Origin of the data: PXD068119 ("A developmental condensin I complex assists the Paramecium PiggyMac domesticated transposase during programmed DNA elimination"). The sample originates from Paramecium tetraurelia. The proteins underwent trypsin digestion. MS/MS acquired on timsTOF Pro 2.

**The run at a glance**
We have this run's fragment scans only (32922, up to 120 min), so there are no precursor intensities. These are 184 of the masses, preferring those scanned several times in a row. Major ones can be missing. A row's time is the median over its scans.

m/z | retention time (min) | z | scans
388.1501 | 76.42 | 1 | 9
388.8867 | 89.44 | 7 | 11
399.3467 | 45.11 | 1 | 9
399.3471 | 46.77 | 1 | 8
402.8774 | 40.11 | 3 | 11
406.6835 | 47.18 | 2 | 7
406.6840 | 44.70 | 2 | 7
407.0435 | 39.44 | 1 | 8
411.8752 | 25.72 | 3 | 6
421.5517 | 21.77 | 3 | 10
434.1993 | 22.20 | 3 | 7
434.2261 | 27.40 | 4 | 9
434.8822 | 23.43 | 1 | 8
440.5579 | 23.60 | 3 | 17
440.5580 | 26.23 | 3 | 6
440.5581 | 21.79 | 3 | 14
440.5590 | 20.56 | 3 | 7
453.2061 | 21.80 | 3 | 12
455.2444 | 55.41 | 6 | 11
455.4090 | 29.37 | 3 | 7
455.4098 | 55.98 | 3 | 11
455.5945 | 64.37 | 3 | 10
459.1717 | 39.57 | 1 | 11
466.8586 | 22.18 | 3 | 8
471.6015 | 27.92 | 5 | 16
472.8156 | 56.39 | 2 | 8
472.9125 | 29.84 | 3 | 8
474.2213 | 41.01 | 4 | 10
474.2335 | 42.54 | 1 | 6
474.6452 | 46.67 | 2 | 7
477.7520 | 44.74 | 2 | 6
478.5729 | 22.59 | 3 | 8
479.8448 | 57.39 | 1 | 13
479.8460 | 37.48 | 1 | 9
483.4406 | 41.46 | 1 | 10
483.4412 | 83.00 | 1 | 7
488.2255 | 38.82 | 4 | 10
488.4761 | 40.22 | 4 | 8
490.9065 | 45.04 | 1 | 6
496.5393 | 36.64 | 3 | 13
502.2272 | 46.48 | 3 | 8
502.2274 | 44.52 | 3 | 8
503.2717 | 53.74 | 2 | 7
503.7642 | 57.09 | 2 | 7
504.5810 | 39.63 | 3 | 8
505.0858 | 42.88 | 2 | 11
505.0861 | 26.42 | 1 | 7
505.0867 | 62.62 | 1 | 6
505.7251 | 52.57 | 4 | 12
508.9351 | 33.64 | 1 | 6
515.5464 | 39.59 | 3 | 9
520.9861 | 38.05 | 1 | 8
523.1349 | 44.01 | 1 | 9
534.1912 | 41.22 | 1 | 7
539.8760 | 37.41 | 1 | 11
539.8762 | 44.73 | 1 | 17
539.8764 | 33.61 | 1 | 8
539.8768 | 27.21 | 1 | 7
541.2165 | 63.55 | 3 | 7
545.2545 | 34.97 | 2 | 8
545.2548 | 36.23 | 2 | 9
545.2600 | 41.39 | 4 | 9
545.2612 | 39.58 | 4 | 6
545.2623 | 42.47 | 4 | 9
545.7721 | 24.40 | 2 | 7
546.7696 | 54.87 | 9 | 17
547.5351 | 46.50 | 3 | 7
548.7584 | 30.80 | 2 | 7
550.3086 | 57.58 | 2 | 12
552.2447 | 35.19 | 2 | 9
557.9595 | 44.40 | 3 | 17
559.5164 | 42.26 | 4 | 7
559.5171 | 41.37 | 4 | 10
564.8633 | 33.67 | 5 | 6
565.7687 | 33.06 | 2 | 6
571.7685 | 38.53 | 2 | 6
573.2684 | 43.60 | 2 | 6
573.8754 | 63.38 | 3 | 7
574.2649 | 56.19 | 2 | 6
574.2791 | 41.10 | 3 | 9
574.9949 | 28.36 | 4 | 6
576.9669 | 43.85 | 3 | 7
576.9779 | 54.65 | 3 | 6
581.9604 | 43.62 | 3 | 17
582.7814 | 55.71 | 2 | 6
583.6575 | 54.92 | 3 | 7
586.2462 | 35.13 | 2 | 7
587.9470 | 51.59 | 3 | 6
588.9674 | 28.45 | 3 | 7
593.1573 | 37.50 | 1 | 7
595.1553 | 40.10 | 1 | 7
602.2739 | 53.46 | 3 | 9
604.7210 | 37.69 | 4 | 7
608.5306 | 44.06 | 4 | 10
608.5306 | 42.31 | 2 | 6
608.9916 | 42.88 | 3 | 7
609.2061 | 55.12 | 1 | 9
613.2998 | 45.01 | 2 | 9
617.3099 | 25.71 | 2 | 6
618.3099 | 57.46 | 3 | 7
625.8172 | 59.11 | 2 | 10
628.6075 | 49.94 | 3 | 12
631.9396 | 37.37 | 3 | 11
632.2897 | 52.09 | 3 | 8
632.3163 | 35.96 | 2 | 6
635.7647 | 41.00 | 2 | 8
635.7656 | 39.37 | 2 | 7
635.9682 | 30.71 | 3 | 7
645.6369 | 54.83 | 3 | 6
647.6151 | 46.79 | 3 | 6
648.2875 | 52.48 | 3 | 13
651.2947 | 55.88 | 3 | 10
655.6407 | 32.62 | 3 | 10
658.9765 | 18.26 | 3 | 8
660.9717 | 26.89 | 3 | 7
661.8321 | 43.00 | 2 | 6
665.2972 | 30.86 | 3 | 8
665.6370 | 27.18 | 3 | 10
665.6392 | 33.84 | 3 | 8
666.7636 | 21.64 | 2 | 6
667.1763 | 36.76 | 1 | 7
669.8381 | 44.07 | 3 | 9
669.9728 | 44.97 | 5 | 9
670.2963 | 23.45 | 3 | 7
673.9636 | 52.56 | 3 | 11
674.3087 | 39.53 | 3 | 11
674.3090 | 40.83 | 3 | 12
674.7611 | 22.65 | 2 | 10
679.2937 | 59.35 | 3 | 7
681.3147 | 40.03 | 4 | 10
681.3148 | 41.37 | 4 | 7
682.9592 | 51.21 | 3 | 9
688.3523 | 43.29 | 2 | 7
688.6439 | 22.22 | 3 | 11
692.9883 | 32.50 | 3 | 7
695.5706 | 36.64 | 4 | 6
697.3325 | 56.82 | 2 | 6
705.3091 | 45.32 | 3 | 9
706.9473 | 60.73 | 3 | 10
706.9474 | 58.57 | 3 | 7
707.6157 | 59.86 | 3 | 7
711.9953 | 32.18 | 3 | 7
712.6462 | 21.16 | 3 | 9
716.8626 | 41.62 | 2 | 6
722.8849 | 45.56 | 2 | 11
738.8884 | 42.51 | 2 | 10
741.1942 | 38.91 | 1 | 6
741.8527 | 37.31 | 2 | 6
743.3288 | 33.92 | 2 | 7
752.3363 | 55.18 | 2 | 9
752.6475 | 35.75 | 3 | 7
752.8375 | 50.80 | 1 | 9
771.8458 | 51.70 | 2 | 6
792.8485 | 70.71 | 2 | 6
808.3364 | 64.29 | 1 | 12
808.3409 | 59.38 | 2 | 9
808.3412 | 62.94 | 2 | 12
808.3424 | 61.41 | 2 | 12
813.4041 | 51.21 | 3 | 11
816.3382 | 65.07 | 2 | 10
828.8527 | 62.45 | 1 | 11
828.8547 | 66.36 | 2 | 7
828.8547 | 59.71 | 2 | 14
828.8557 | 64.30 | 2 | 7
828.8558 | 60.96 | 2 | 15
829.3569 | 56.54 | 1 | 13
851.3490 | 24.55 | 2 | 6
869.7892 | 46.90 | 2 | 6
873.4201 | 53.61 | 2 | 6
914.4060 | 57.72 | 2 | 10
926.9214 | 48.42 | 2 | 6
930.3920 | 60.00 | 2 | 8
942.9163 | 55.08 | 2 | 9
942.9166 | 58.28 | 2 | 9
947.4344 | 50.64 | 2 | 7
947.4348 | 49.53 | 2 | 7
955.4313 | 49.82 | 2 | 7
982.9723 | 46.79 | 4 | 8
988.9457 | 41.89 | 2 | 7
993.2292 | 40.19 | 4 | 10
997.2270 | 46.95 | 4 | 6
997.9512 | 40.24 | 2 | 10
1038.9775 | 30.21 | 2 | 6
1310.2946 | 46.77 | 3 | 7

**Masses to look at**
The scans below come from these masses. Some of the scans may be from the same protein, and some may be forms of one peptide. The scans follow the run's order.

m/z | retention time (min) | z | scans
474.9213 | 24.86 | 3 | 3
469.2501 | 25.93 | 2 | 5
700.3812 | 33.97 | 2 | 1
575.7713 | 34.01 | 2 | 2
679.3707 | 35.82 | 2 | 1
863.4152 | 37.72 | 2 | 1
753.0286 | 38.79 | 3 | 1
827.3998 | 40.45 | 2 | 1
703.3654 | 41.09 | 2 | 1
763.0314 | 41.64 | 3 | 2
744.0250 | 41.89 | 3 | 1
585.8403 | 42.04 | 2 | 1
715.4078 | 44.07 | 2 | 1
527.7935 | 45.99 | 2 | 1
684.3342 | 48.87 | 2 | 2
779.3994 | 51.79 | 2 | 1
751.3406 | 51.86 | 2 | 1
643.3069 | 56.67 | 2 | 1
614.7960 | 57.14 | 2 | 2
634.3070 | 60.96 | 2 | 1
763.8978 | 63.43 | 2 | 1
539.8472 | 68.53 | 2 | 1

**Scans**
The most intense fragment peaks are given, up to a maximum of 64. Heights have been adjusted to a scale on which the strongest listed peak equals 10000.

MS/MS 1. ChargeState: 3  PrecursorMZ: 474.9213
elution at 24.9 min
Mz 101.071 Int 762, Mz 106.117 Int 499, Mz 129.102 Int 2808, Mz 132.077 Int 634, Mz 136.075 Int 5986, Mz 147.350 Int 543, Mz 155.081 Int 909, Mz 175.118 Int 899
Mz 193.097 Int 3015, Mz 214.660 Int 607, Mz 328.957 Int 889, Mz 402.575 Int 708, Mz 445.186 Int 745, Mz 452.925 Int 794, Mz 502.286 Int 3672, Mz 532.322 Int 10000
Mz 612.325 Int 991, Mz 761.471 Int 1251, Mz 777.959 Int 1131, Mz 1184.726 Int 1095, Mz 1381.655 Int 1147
Assignments:
y1: 175.12
y4: 532.32
y9++: 502.29
y11++: 612.33
a1: 101.07
Y immonium: 136.08
Rank 1: QAGYGGQTKPIFR
Assignment confidence: good

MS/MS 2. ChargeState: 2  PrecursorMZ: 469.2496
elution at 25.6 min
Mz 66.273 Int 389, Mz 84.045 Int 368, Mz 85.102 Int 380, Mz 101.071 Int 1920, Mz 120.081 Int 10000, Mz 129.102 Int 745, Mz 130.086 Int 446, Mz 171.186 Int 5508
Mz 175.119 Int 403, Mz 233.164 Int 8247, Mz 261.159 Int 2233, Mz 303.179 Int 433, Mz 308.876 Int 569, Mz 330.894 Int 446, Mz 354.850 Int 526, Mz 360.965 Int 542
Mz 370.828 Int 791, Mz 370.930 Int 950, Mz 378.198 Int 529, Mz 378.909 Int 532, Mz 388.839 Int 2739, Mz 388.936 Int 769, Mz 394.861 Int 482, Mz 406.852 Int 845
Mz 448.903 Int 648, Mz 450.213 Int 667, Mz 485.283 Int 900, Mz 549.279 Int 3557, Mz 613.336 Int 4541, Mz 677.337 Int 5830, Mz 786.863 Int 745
Assignments:
y1: 175.12
y2: 303.18
y3: 450.21
y4: 549.28
y5: 677.34
b2: 261.16
y4-CH4SO: 485.28
y5-CH4SO: 613.34
a2: 233.16
Q-NH3 immonium: 84.05
Q immonium: 101.07
F immonium: 120.08
Rank 1: FLQVM(+15.99)QR
Assignment confidence: firm

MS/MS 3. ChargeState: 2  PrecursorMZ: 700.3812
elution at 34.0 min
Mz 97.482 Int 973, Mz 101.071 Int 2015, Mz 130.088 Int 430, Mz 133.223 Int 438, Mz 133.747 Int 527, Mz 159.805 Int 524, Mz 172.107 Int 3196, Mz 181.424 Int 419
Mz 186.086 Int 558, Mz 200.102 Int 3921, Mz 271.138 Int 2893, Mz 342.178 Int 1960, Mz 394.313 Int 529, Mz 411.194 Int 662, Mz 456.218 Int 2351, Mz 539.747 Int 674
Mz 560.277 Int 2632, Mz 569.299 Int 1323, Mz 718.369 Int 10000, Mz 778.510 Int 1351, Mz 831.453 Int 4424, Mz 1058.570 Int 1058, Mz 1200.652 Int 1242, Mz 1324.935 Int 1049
Assignments:
y8: 718.37
y9: 831.45
y11: 1058.57
y13: 1200.65
b2: 200.10
b3: 271.14
b4: 342.18
b5: 456.22
b6: 569.30
y1-NH3: 130.09
a1: 101.07
a2: 172.11
int. AN: 186.09
Rank 1: (+57.02)-AAAANIIPSSTGAAK
Assignment confidence: tentative

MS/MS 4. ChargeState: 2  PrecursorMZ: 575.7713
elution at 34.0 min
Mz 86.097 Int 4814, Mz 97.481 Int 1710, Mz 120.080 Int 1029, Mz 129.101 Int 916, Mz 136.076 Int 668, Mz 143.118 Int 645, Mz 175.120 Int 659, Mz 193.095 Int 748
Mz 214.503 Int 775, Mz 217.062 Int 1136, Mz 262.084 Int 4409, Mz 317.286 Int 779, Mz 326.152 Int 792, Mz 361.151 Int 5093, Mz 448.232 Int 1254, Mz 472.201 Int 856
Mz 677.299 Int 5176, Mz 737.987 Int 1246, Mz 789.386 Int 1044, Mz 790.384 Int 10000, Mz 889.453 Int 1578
Assignments:
y1: 175.12
y3: 448.23
y5: 677.30
y6: 790.38
y7: 889.45
b2: 262.08
b3: 361.15
L/I immonium: 86.10
Rank 1: M(+15.99)NVLNDC(+57.02)LR
Assignment confidence: firm

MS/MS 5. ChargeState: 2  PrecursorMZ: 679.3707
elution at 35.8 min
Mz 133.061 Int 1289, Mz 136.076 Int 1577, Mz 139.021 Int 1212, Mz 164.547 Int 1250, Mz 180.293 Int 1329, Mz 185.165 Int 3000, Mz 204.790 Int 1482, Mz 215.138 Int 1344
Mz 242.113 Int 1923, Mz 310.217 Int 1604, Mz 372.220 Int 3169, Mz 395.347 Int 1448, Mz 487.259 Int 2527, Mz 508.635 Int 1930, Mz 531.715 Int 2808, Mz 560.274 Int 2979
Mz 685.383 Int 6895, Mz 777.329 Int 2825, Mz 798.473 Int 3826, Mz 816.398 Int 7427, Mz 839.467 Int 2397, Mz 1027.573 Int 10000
Assignments:
y4: 372.22
y5: 487.26
y7: 685.38
y8: 798.47
y10: 1027.57
b6: 560.27
b3-H2O: 242.11
Rank 1: ASTATQLVVDGPAK
Assignment confidence: good

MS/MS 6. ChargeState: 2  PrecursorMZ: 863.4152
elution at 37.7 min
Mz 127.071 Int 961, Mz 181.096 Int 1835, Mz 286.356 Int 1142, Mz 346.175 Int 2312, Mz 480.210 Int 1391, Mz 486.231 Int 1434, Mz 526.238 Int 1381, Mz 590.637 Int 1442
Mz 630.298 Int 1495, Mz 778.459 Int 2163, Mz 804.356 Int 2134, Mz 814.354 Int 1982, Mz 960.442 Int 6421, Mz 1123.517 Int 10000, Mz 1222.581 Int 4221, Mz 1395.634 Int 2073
Assignments:
y6: 804.36
y8: 960.44
y9: 1123.52
y10: 1222.58
b5-H2O: 486.23
int. PTF: 346.18
Rank 1: GTPTFVYGVNHENYK
Assignment confidence: good

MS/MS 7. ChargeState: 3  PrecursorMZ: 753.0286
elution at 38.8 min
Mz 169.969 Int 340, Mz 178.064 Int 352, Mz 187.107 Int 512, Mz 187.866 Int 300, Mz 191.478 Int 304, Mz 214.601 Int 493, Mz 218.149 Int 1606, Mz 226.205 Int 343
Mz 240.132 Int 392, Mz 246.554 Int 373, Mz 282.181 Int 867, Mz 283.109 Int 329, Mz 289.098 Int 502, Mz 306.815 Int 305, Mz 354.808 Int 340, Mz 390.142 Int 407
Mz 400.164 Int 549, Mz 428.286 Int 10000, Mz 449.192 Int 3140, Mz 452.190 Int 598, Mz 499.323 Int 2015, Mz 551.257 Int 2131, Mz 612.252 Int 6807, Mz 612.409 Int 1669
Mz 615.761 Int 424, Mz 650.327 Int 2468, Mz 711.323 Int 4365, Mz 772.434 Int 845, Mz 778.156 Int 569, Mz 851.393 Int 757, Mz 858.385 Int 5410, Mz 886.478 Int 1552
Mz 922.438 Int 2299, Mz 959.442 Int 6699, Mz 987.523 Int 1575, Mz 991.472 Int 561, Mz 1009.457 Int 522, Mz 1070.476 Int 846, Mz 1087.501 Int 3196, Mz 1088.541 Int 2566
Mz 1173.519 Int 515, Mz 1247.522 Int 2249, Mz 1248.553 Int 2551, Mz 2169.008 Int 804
Assignments:
y2: 218.15
y4: 428.29
y5: 499.32
y6: 612.41
y7: 772.43
y8: 886.48
y9: 987.52
b4: 452.19
b5: 551.26
b6: 650.33
b8: 851.39
b9: 922.44
b10: 1009.46
y20-NH3: 2169.01
b10-H2O: 991.47
int. LAP: 282.18
Rank 1: ADQHVVSNASC(+57.02)TTNC(+57.02)LAPLAK
Assignment confidence: firm

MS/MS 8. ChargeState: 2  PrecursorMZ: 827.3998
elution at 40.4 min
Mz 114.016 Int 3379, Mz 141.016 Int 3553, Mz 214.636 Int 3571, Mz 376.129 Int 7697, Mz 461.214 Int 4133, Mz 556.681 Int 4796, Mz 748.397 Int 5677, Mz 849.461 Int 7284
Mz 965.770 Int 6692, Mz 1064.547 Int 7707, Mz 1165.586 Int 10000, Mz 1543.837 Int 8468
Assignments:
y6: 748.40
y7: 849.46
y9: 1064.55
y10: 1165.59
b3: 376.13
Rank 1: C(+57.02)SQLTSQTQC(+57.02)ILSK
Assignment confidence: good

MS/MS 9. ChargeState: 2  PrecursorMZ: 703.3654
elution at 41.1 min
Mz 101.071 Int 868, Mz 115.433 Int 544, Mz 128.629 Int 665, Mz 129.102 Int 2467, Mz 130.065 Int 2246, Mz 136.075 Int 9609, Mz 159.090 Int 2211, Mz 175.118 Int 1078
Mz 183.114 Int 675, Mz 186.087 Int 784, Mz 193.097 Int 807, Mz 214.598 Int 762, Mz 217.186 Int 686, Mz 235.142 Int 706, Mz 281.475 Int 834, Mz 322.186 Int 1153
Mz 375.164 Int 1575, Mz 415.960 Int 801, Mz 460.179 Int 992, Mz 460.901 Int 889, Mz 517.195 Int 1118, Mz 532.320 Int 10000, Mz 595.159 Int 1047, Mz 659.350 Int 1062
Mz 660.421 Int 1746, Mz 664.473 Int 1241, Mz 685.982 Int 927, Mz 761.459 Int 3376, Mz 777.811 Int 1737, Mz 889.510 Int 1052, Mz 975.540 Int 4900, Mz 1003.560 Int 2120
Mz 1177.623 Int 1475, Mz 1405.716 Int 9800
Assignments:
y1: 175.12
y2: 322.19
y4: 532.32
y5: 660.42
y6: 761.46
y7: 889.51
y9: 1003.56
b5: 460.18
b6: 517.20
parent: 1405.72
int. GQ: 186.09
Q immonium: 101.07
Y immonium: 136.08
Rank 1: (-17.03)-QAGYGGQTKPIFR
Assignment confidence: firm

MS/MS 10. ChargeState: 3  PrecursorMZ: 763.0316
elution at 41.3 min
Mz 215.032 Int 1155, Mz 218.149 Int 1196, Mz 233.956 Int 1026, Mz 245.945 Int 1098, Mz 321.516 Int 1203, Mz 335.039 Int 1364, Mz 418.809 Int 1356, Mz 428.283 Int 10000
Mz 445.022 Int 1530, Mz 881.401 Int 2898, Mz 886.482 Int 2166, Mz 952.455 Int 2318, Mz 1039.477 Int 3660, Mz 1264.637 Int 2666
Assignments:
y2: 218.15
y4: 428.28
y8: 886.48
b8: 881.40
b9: 952.46
b10: 1039.48
Rank 1: ADSH(+57.02)IVSNASC(+57.02)TTNC(+57.02)LAPLAK
Assignment confidence: speculative
Competing matches: AD(+57.02)SHIVSNASC(+57.02)TTNC(+57.02)LAPLAK (speculative); (+57.02)-ADSHIVSNASC(+57.02)TTNC(+57.02)LAPLAK (speculative)

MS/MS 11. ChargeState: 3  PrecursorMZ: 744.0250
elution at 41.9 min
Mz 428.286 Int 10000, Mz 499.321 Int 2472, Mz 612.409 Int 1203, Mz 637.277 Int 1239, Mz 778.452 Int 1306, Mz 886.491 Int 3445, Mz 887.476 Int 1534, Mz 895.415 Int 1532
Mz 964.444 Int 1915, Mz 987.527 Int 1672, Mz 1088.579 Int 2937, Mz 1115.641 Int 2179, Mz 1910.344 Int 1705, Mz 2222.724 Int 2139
Assignments:
y4: 428.29
y5: 499.32
y6: 612.41
y8: 886.49
y9: 987.53
y10: 1088.58
b9: 895.42
b10-H2O: 964.44
Rank 1: ADSHIVSNASC(+57.02)TTNC(+57.02)LAPLAK
Assignment confidence: good

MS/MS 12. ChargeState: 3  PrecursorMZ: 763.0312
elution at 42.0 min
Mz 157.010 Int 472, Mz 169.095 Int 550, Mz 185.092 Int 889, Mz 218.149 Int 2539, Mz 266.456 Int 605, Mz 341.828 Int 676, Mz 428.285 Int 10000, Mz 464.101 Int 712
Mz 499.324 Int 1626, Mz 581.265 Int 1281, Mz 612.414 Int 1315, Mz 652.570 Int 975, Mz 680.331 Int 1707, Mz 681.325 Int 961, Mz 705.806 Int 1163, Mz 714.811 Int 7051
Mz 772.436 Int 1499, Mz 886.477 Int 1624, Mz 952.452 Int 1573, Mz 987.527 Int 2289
Assignments:
y2: 218.15
y4: 428.29
y5: 499.32
y6: 612.41
y7: 772.44
y8: 886.48
y9: 987.53
b5: 581.27
b6: 680.33
b9: 952.45
int. AP: 169.10
Rank 1: ADSH(+57.02)IVSNASC(+57.02)TTNC(+57.02)LAPLAK
Assignment confidence: speculative
Competing matches: (+57.02)-ADSHIVSNASC(+57.02)TTNC(+57.02)LAPLAK (speculative); AD(+57.02)SHIVSNASC(+57.02)TTNC(+57.02)LAPLAK (speculative)

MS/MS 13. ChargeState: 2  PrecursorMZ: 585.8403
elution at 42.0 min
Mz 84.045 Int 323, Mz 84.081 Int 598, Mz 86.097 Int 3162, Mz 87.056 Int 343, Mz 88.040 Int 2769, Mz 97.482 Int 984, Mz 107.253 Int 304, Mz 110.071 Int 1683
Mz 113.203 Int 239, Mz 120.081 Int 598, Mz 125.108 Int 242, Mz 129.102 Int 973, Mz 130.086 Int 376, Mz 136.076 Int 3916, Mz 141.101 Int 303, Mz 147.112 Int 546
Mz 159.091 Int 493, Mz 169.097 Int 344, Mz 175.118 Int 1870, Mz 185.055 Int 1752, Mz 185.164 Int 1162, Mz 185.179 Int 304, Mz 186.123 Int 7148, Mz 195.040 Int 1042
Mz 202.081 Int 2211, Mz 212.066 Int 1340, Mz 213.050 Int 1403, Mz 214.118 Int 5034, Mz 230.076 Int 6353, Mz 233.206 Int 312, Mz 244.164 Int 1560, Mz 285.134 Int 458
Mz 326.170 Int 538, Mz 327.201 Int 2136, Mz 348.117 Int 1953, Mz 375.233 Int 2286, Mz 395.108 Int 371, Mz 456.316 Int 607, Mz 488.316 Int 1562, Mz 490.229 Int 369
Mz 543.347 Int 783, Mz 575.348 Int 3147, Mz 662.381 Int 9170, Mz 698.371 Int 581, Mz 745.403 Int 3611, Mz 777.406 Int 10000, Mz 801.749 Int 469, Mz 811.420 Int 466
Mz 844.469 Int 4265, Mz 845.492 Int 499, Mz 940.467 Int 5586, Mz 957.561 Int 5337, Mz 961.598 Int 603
Assignments:
y1: 147.11
y4: 456.32
y5: 543.35
y7: 745.40
y8: 844.47
y9: 957.56
b2: 214.12
b3: 327.20
y1-H2O: 129.10
y1-NH3: 130.09
a1: 87.06
a2: 186.12
K-NH3 immonium: 84.08
L/I immonium: 86.10
D immonium: 88.04
Rank 1: NVIVSDSPVIK
Assignment confidence: firm
Likely interfering peptide: DNYDSSLSLR, charge 2, m/z 585.28; its peaks: y1 175.12, b2 230.08, y3 375.23, y4 488.32, y5 575.35, y6 662.38, y7 777.41, y8 940.47

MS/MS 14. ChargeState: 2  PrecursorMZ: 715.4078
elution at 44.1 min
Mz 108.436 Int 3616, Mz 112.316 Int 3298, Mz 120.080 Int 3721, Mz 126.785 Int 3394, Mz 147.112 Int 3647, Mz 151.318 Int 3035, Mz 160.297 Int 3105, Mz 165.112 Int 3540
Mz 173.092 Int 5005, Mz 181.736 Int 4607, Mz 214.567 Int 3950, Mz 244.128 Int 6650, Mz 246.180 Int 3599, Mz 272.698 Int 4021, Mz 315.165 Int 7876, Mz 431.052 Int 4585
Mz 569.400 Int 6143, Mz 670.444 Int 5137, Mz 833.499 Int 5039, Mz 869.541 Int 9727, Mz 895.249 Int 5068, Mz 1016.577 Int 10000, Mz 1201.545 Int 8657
Assignments:
y1: 147.11
y2: 246.18
y5: 569.40
y6: 670.44
y8: 869.54
y9: 1016.58
b2: 173.09
b3: 244.13
b4: 315.17
Rank 1: TAAAVM(+15.99)AQTPILVK
Assignment confidence: firm

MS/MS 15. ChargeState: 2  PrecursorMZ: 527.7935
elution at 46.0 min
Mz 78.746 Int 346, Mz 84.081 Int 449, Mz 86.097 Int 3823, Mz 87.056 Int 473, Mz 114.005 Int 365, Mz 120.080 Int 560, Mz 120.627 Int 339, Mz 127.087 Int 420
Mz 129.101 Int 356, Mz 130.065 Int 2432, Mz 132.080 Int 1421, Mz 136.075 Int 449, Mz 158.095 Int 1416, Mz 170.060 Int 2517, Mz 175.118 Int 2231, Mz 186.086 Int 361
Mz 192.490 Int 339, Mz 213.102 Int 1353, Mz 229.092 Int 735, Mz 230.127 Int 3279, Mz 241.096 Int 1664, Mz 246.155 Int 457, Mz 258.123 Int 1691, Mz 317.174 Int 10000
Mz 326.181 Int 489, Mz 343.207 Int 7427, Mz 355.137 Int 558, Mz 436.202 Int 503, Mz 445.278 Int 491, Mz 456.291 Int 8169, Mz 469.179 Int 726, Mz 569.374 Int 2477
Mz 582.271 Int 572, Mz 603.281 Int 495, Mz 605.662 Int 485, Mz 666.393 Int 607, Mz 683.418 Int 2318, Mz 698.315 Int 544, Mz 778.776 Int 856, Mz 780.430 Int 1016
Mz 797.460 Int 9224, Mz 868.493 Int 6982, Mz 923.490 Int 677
Assignments:
y1: 175.12
y2: 246.16
y3: 343.21
y4: 456.29
y5: 569.37
y6: 683.42
y7: 797.46
y8: 868.49
b2: 258.12
y3-NH3: 326.18
y6-NH3: 666.39
y7-NH3: 780.43
b3-NH3: 355.14
b4-NH3: 469.18
a2: 230.13
int. AN: 186.09
int. NN: 229.09
L/I immonium: 86.10
N immonium: 87.06
Rank 1: WANNILPAR
Assignment confidence: firm

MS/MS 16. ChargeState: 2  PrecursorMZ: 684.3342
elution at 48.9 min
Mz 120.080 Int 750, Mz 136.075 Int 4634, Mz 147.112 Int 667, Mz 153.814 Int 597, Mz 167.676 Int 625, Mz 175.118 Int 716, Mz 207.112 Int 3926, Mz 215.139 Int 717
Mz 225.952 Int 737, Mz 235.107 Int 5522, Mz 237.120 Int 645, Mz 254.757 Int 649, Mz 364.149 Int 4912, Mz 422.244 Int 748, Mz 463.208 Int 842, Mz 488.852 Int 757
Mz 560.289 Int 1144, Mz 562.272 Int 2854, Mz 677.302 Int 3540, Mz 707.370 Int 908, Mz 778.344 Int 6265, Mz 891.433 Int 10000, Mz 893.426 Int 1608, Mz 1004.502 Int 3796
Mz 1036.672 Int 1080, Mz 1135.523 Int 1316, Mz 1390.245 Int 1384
Assignments:
y1: 175.12
y3: 463.21
y4: 562.27
y5: 677.30
y6: 778.34
y7: 891.43
y8: 1004.50
b2: 235.11
b3: 364.15
a2: 207.11
int. LT: 215.14
Y immonium: 136.08
Rank 1: YAEILTDVC(+57.02)QR
Assignment confidence: firm

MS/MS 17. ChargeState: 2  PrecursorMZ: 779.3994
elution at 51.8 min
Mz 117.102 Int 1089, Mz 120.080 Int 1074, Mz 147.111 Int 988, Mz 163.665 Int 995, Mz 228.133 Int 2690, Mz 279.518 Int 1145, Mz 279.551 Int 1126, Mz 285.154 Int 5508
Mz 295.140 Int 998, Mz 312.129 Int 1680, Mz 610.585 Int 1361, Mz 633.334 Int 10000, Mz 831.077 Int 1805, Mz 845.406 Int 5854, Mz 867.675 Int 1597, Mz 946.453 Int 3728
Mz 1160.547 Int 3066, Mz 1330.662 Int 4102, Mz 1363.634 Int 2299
Assignments:
y1: 147.11
y5: 633.33
y7: 845.41
y8: 946.45
y10: 1160.55
y12: 1330.66
b2: 228.13
b3: 285.15
F immonium: 120.08
Rank 1: VQGIDVTPDPQNFK
Assignment confidence: firm

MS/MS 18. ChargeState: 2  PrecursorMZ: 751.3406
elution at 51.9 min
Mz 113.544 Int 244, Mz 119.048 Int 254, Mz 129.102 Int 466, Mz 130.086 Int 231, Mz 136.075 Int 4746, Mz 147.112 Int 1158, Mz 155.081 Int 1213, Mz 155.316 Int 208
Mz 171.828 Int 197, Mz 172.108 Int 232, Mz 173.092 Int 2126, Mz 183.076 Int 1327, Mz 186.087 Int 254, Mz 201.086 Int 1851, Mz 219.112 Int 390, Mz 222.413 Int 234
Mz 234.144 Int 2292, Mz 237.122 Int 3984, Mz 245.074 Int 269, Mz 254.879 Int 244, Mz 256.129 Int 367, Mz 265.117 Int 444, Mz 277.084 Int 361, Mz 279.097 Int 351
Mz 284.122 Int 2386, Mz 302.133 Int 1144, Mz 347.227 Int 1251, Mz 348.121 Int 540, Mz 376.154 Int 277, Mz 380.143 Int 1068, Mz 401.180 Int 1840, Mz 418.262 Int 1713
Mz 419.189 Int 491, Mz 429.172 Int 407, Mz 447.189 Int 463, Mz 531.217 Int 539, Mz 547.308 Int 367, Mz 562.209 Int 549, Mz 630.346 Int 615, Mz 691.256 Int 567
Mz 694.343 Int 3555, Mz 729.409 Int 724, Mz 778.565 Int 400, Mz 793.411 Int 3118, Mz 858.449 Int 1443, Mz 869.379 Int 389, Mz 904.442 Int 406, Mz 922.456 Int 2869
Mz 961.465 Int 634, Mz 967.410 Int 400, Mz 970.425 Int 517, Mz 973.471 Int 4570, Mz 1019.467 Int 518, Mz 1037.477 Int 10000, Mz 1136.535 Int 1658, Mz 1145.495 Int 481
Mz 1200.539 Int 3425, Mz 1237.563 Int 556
Assignments:
y1: 147.11
y2: 234.14
y3: 347.23
y4: 418.26
y5: 547.31
y6: 694.34
y7: 793.41
y8: 922.46
y9: 1037.48
y10: 1200.54
b2: 201.09
b3: 302.13
y1-H2O: 129.10
y1-NH3: 130.09
y6-CH4SO: 630.35
y7-CH4SO: 729.41
y8-CH4SO: 858.45
y8-H2O: 904.44
y9-H2O: 1019.47
y10-CH4SO: 1136.54
b2-H2O: 183.08
b3-H2O: 284.12
b4-H2O: 447.19
b5-H2O: 562.21
b6-H2O: 691.26
a2: 173.09
int. TY-CO: 237.12
int. DE: 245.07
int. TY: 265.12
int. M(+15.99)E: 277.08
int. YD: 279.10
int. M(+15.99)EA: 348.12
int. EVM(+15.99): 376.15
int. TYD: 380.14
Y immonium: 136.08
Rank 1: EATYDEVM(+15.99)EALSK
Assignment confidence: firm

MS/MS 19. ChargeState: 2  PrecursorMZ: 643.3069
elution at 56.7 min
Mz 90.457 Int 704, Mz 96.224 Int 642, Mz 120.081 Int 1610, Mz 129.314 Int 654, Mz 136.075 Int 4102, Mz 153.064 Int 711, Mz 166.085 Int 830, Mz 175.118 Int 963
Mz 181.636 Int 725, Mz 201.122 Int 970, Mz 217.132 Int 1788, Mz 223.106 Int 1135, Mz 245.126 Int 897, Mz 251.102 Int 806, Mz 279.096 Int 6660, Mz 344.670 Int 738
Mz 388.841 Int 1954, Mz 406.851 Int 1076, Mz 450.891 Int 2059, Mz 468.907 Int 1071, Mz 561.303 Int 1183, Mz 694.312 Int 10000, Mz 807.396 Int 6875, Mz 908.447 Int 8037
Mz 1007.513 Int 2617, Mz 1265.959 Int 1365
Assignments:
y1: 175.12
y5: 694.31
y6: 807.40
y7: 908.45
y8: 1007.51
b2: 279.10
a2: 251.10
int. VT: 201.12
F immonium: 120.08
Y immonium: 136.08
Rank 1: YDVTLGE(+57.02)FER
Assignment confidence: tentative
Competing matches: YDVTLGEFE(+57.02)R (speculative)

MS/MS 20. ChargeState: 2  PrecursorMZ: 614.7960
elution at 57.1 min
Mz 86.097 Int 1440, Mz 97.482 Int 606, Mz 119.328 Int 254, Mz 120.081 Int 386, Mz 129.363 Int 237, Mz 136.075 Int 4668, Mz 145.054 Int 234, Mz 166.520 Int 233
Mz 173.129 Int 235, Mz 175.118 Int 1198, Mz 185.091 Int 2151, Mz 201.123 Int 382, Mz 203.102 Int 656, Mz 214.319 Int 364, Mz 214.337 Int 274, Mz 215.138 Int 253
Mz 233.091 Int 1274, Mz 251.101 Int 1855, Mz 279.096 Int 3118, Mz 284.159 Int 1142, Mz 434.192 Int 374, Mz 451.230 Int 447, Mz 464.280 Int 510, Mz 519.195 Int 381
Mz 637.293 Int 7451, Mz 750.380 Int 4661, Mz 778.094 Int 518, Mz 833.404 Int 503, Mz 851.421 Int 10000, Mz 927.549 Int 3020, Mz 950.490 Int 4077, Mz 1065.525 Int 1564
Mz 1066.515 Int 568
Assignments:
y1: 175.12
y3: 451.23
y5: 637.29
y6: 750.38
y7: 851.42
y8: 950.49
y9: 1065.53
b2: 279.10
y7-H2O: 833.40
a2: 251.10
int. VT-CO: 173.13
int. VT: 201.12
int. TL: 215.14
L/I immonium: 86.10
F immonium: 120.08
Y immonium: 136.08
Rank 1: YDVTLGEFER
Assignment confidence: firm

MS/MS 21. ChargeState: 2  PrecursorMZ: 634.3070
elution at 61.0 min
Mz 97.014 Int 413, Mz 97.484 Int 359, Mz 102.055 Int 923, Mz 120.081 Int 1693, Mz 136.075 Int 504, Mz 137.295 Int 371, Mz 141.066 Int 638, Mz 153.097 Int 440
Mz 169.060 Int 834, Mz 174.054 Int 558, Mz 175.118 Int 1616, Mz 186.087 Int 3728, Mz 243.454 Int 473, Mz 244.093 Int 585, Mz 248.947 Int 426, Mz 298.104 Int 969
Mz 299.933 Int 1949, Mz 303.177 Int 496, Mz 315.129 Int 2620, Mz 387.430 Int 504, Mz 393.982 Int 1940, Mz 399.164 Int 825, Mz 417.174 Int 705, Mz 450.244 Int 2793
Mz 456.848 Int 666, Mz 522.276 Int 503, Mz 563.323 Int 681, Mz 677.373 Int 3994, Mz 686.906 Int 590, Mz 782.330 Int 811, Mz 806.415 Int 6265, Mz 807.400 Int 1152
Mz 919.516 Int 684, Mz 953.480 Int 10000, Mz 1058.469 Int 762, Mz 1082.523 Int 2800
Assignments:
y1: 175.12
y2: 303.18
y3: 450.24
y4: 563.32
y5: 677.37
y6: 806.42
y7: 953.48
y8: 1082.52
b2: 186.09
b3: 315.13
b2-NH3: 169.06
b3-NH3: 298.10
int. NE: 244.09
E immonium: 102.06
F immonium: 120.08
Rank 1: ANEFENLFQR
Assignment confidence: firm

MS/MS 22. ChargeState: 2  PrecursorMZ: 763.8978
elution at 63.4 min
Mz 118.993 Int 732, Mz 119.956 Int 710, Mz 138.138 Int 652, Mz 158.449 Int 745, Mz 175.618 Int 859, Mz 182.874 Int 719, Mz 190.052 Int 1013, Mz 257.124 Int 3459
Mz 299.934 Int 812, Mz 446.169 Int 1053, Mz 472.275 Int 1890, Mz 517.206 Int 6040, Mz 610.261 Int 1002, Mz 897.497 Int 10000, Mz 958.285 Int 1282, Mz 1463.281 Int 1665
Assignments:
y4: 472.28
y8: 897.50
b1: 190.05
b3: 446.17
b4: 517.21
int. QQ: 257.12
Rank 1: (+42.01)-M(+15.99)QQAIPNITPEVK
Assignment confidence: good

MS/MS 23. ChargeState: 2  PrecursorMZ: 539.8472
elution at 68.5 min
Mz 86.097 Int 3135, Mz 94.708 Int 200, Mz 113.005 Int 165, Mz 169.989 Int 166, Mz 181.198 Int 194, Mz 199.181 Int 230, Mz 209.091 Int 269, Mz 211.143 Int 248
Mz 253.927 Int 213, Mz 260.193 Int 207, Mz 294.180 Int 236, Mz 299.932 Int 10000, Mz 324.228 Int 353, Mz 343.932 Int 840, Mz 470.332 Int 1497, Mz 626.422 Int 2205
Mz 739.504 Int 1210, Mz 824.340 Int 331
Assignments:
y2: 260.19
y4: 470.33
y6: 626.42
y7: 739.50
b2-H2O: 209.09
int. PIL: 324.23
L/I immonium: 86.10
Rank 1: EPILGVPLIK
Assignment confidence: good

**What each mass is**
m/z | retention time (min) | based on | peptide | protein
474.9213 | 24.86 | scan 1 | QAGYGGQTKPIFR | Chromosome undetermined scaffold_126, whole genome shotgun sequence (A0BT15)
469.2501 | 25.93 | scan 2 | FLQVM(+15.99)QR | Chromosome undetermined scaffold_119, whole genome shotgun sequence (A0BNY3)
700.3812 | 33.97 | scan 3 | (+57.02)-AAAANIIPSSTGAAK (only a guess) | Glyceraldehyde-3-phosphate dehydrogenase (A0D552), if the peptide is right
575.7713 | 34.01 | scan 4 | M(+15.99)NVLNDC(+57.02)LR | Chromosome undetermined scaffold_119, whole genome shotgun sequence (A0BNY3)
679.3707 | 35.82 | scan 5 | ASTATQLVVDGPAK | Glyceraldehyde-3-phosphate dehydrogenase (A0D552)
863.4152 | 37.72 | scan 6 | GTPTFVYGVNHENYK | Glyceraldehyde-3-phosphate dehydrogenase (A0D552)
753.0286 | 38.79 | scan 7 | ADQHVVSNASC(+57.02)TTNC(+57.02)LAPLAK | a variant or close relative of Glyceraldehyde-3-phosphate dehydrogenase (A0D552)
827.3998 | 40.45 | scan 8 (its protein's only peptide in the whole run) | C(+57.02)SQLTSQTQC(+57.02)ILSK | Mini antigen (A0EAU0) (rests on one peptide)
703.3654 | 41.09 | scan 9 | (-17.03)-QAGYGGQTKPIFR | Chromosome undetermined scaffold_126, whole genome shotgun sequence (A0BT15)
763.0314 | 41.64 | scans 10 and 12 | ADSH(+57.02)IVSNASC(+57.02)TTNC(+57.02)LAPLAK (only a guess) | Glyceraldehyde-3-phosphate dehydrogenase (A0D552), if the peptide is right
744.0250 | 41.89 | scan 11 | ADSHIVSNASC(+57.02)TTNC(+57.02)LAPLAK | Glyceraldehyde-3-phosphate dehydrogenase (A0D552)
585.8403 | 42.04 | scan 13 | NVIVSDSPVIK | Sulfide:quinone oxidoreductase, mitochondrial (A0EEV6)
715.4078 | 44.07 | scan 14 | TAAAVM(+15.99)AQTPILVK | Sulfide:quinone oxidoreductase, mitochondrial (A0EEV6)
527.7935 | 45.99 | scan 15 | WANNILPAR | Chromosome undetermined scaffold_119, whole genome shotgun sequence (A0BNY3)
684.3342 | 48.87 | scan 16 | YAEILTDVC(+57.02)QR | Sulfide:quinone oxidoreductase, mitochondrial (A0EEV6)
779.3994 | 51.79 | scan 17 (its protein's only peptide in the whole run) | VQGIDVTPDPQNFK | UBC core domain-containing protein (A0DY60) (rests on one peptide)
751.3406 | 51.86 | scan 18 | EATYDEVM(+15.99)EALSK | Glyceraldehyde-3-phosphate dehydrogenase (A0D552)
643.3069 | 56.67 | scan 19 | YDVTLGE(+57.02)FER (only a guess) | Chromosome undetermined scaffold_119, whole genome shotgun sequence (A0BNY3), if the peptide is right
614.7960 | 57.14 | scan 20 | YDVTLGEFER | Chromosome undetermined scaffold_119, whole genome shotgun sequence (A0BNY3)
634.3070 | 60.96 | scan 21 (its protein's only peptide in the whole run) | ANEFENLFQR | UBC core domain-containing protein (A0DPR3) (rests on one peptide)
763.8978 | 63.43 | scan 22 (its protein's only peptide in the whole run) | (+42.01)-M(+15.99)QQAIPNITPEVK | NADH-ubiquinone oxidoreductase 21kDa subunit N-terminal domain-containing protein (A0BPA3) (rests on one peptide)
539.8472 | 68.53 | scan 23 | EPILGVPLIK | Uncharacterized protein (A0DLT7)

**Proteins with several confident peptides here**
- Scans 2, 4, 15 and 20: 4 peptides of Chromosome undetermined scaffold_119, whole genome shotgun sequence (GSPATT00012074001, A0BNY3). These scans cover residues 4-12, 37-43 and 79-97 of its 130 residues. Scan 19 may belong here too.
- Scans 5, 6, 7, 11 and 18: 5 peptides of Glyceraldehyde-3-phosphate dehydrogenase (GSPATT00013616001, A0D552) or of its close relatives. Scans 3, 10 and 12 may belong here too.
- Scans 13, 14 and 16: 3 peptides of Sulfide:quinone oxidoreductase, mitochondrial (GSPATT00026170001, A0EEV6). These scans cover residues 87-97, 222-232 and 322-335 of its 433 residues.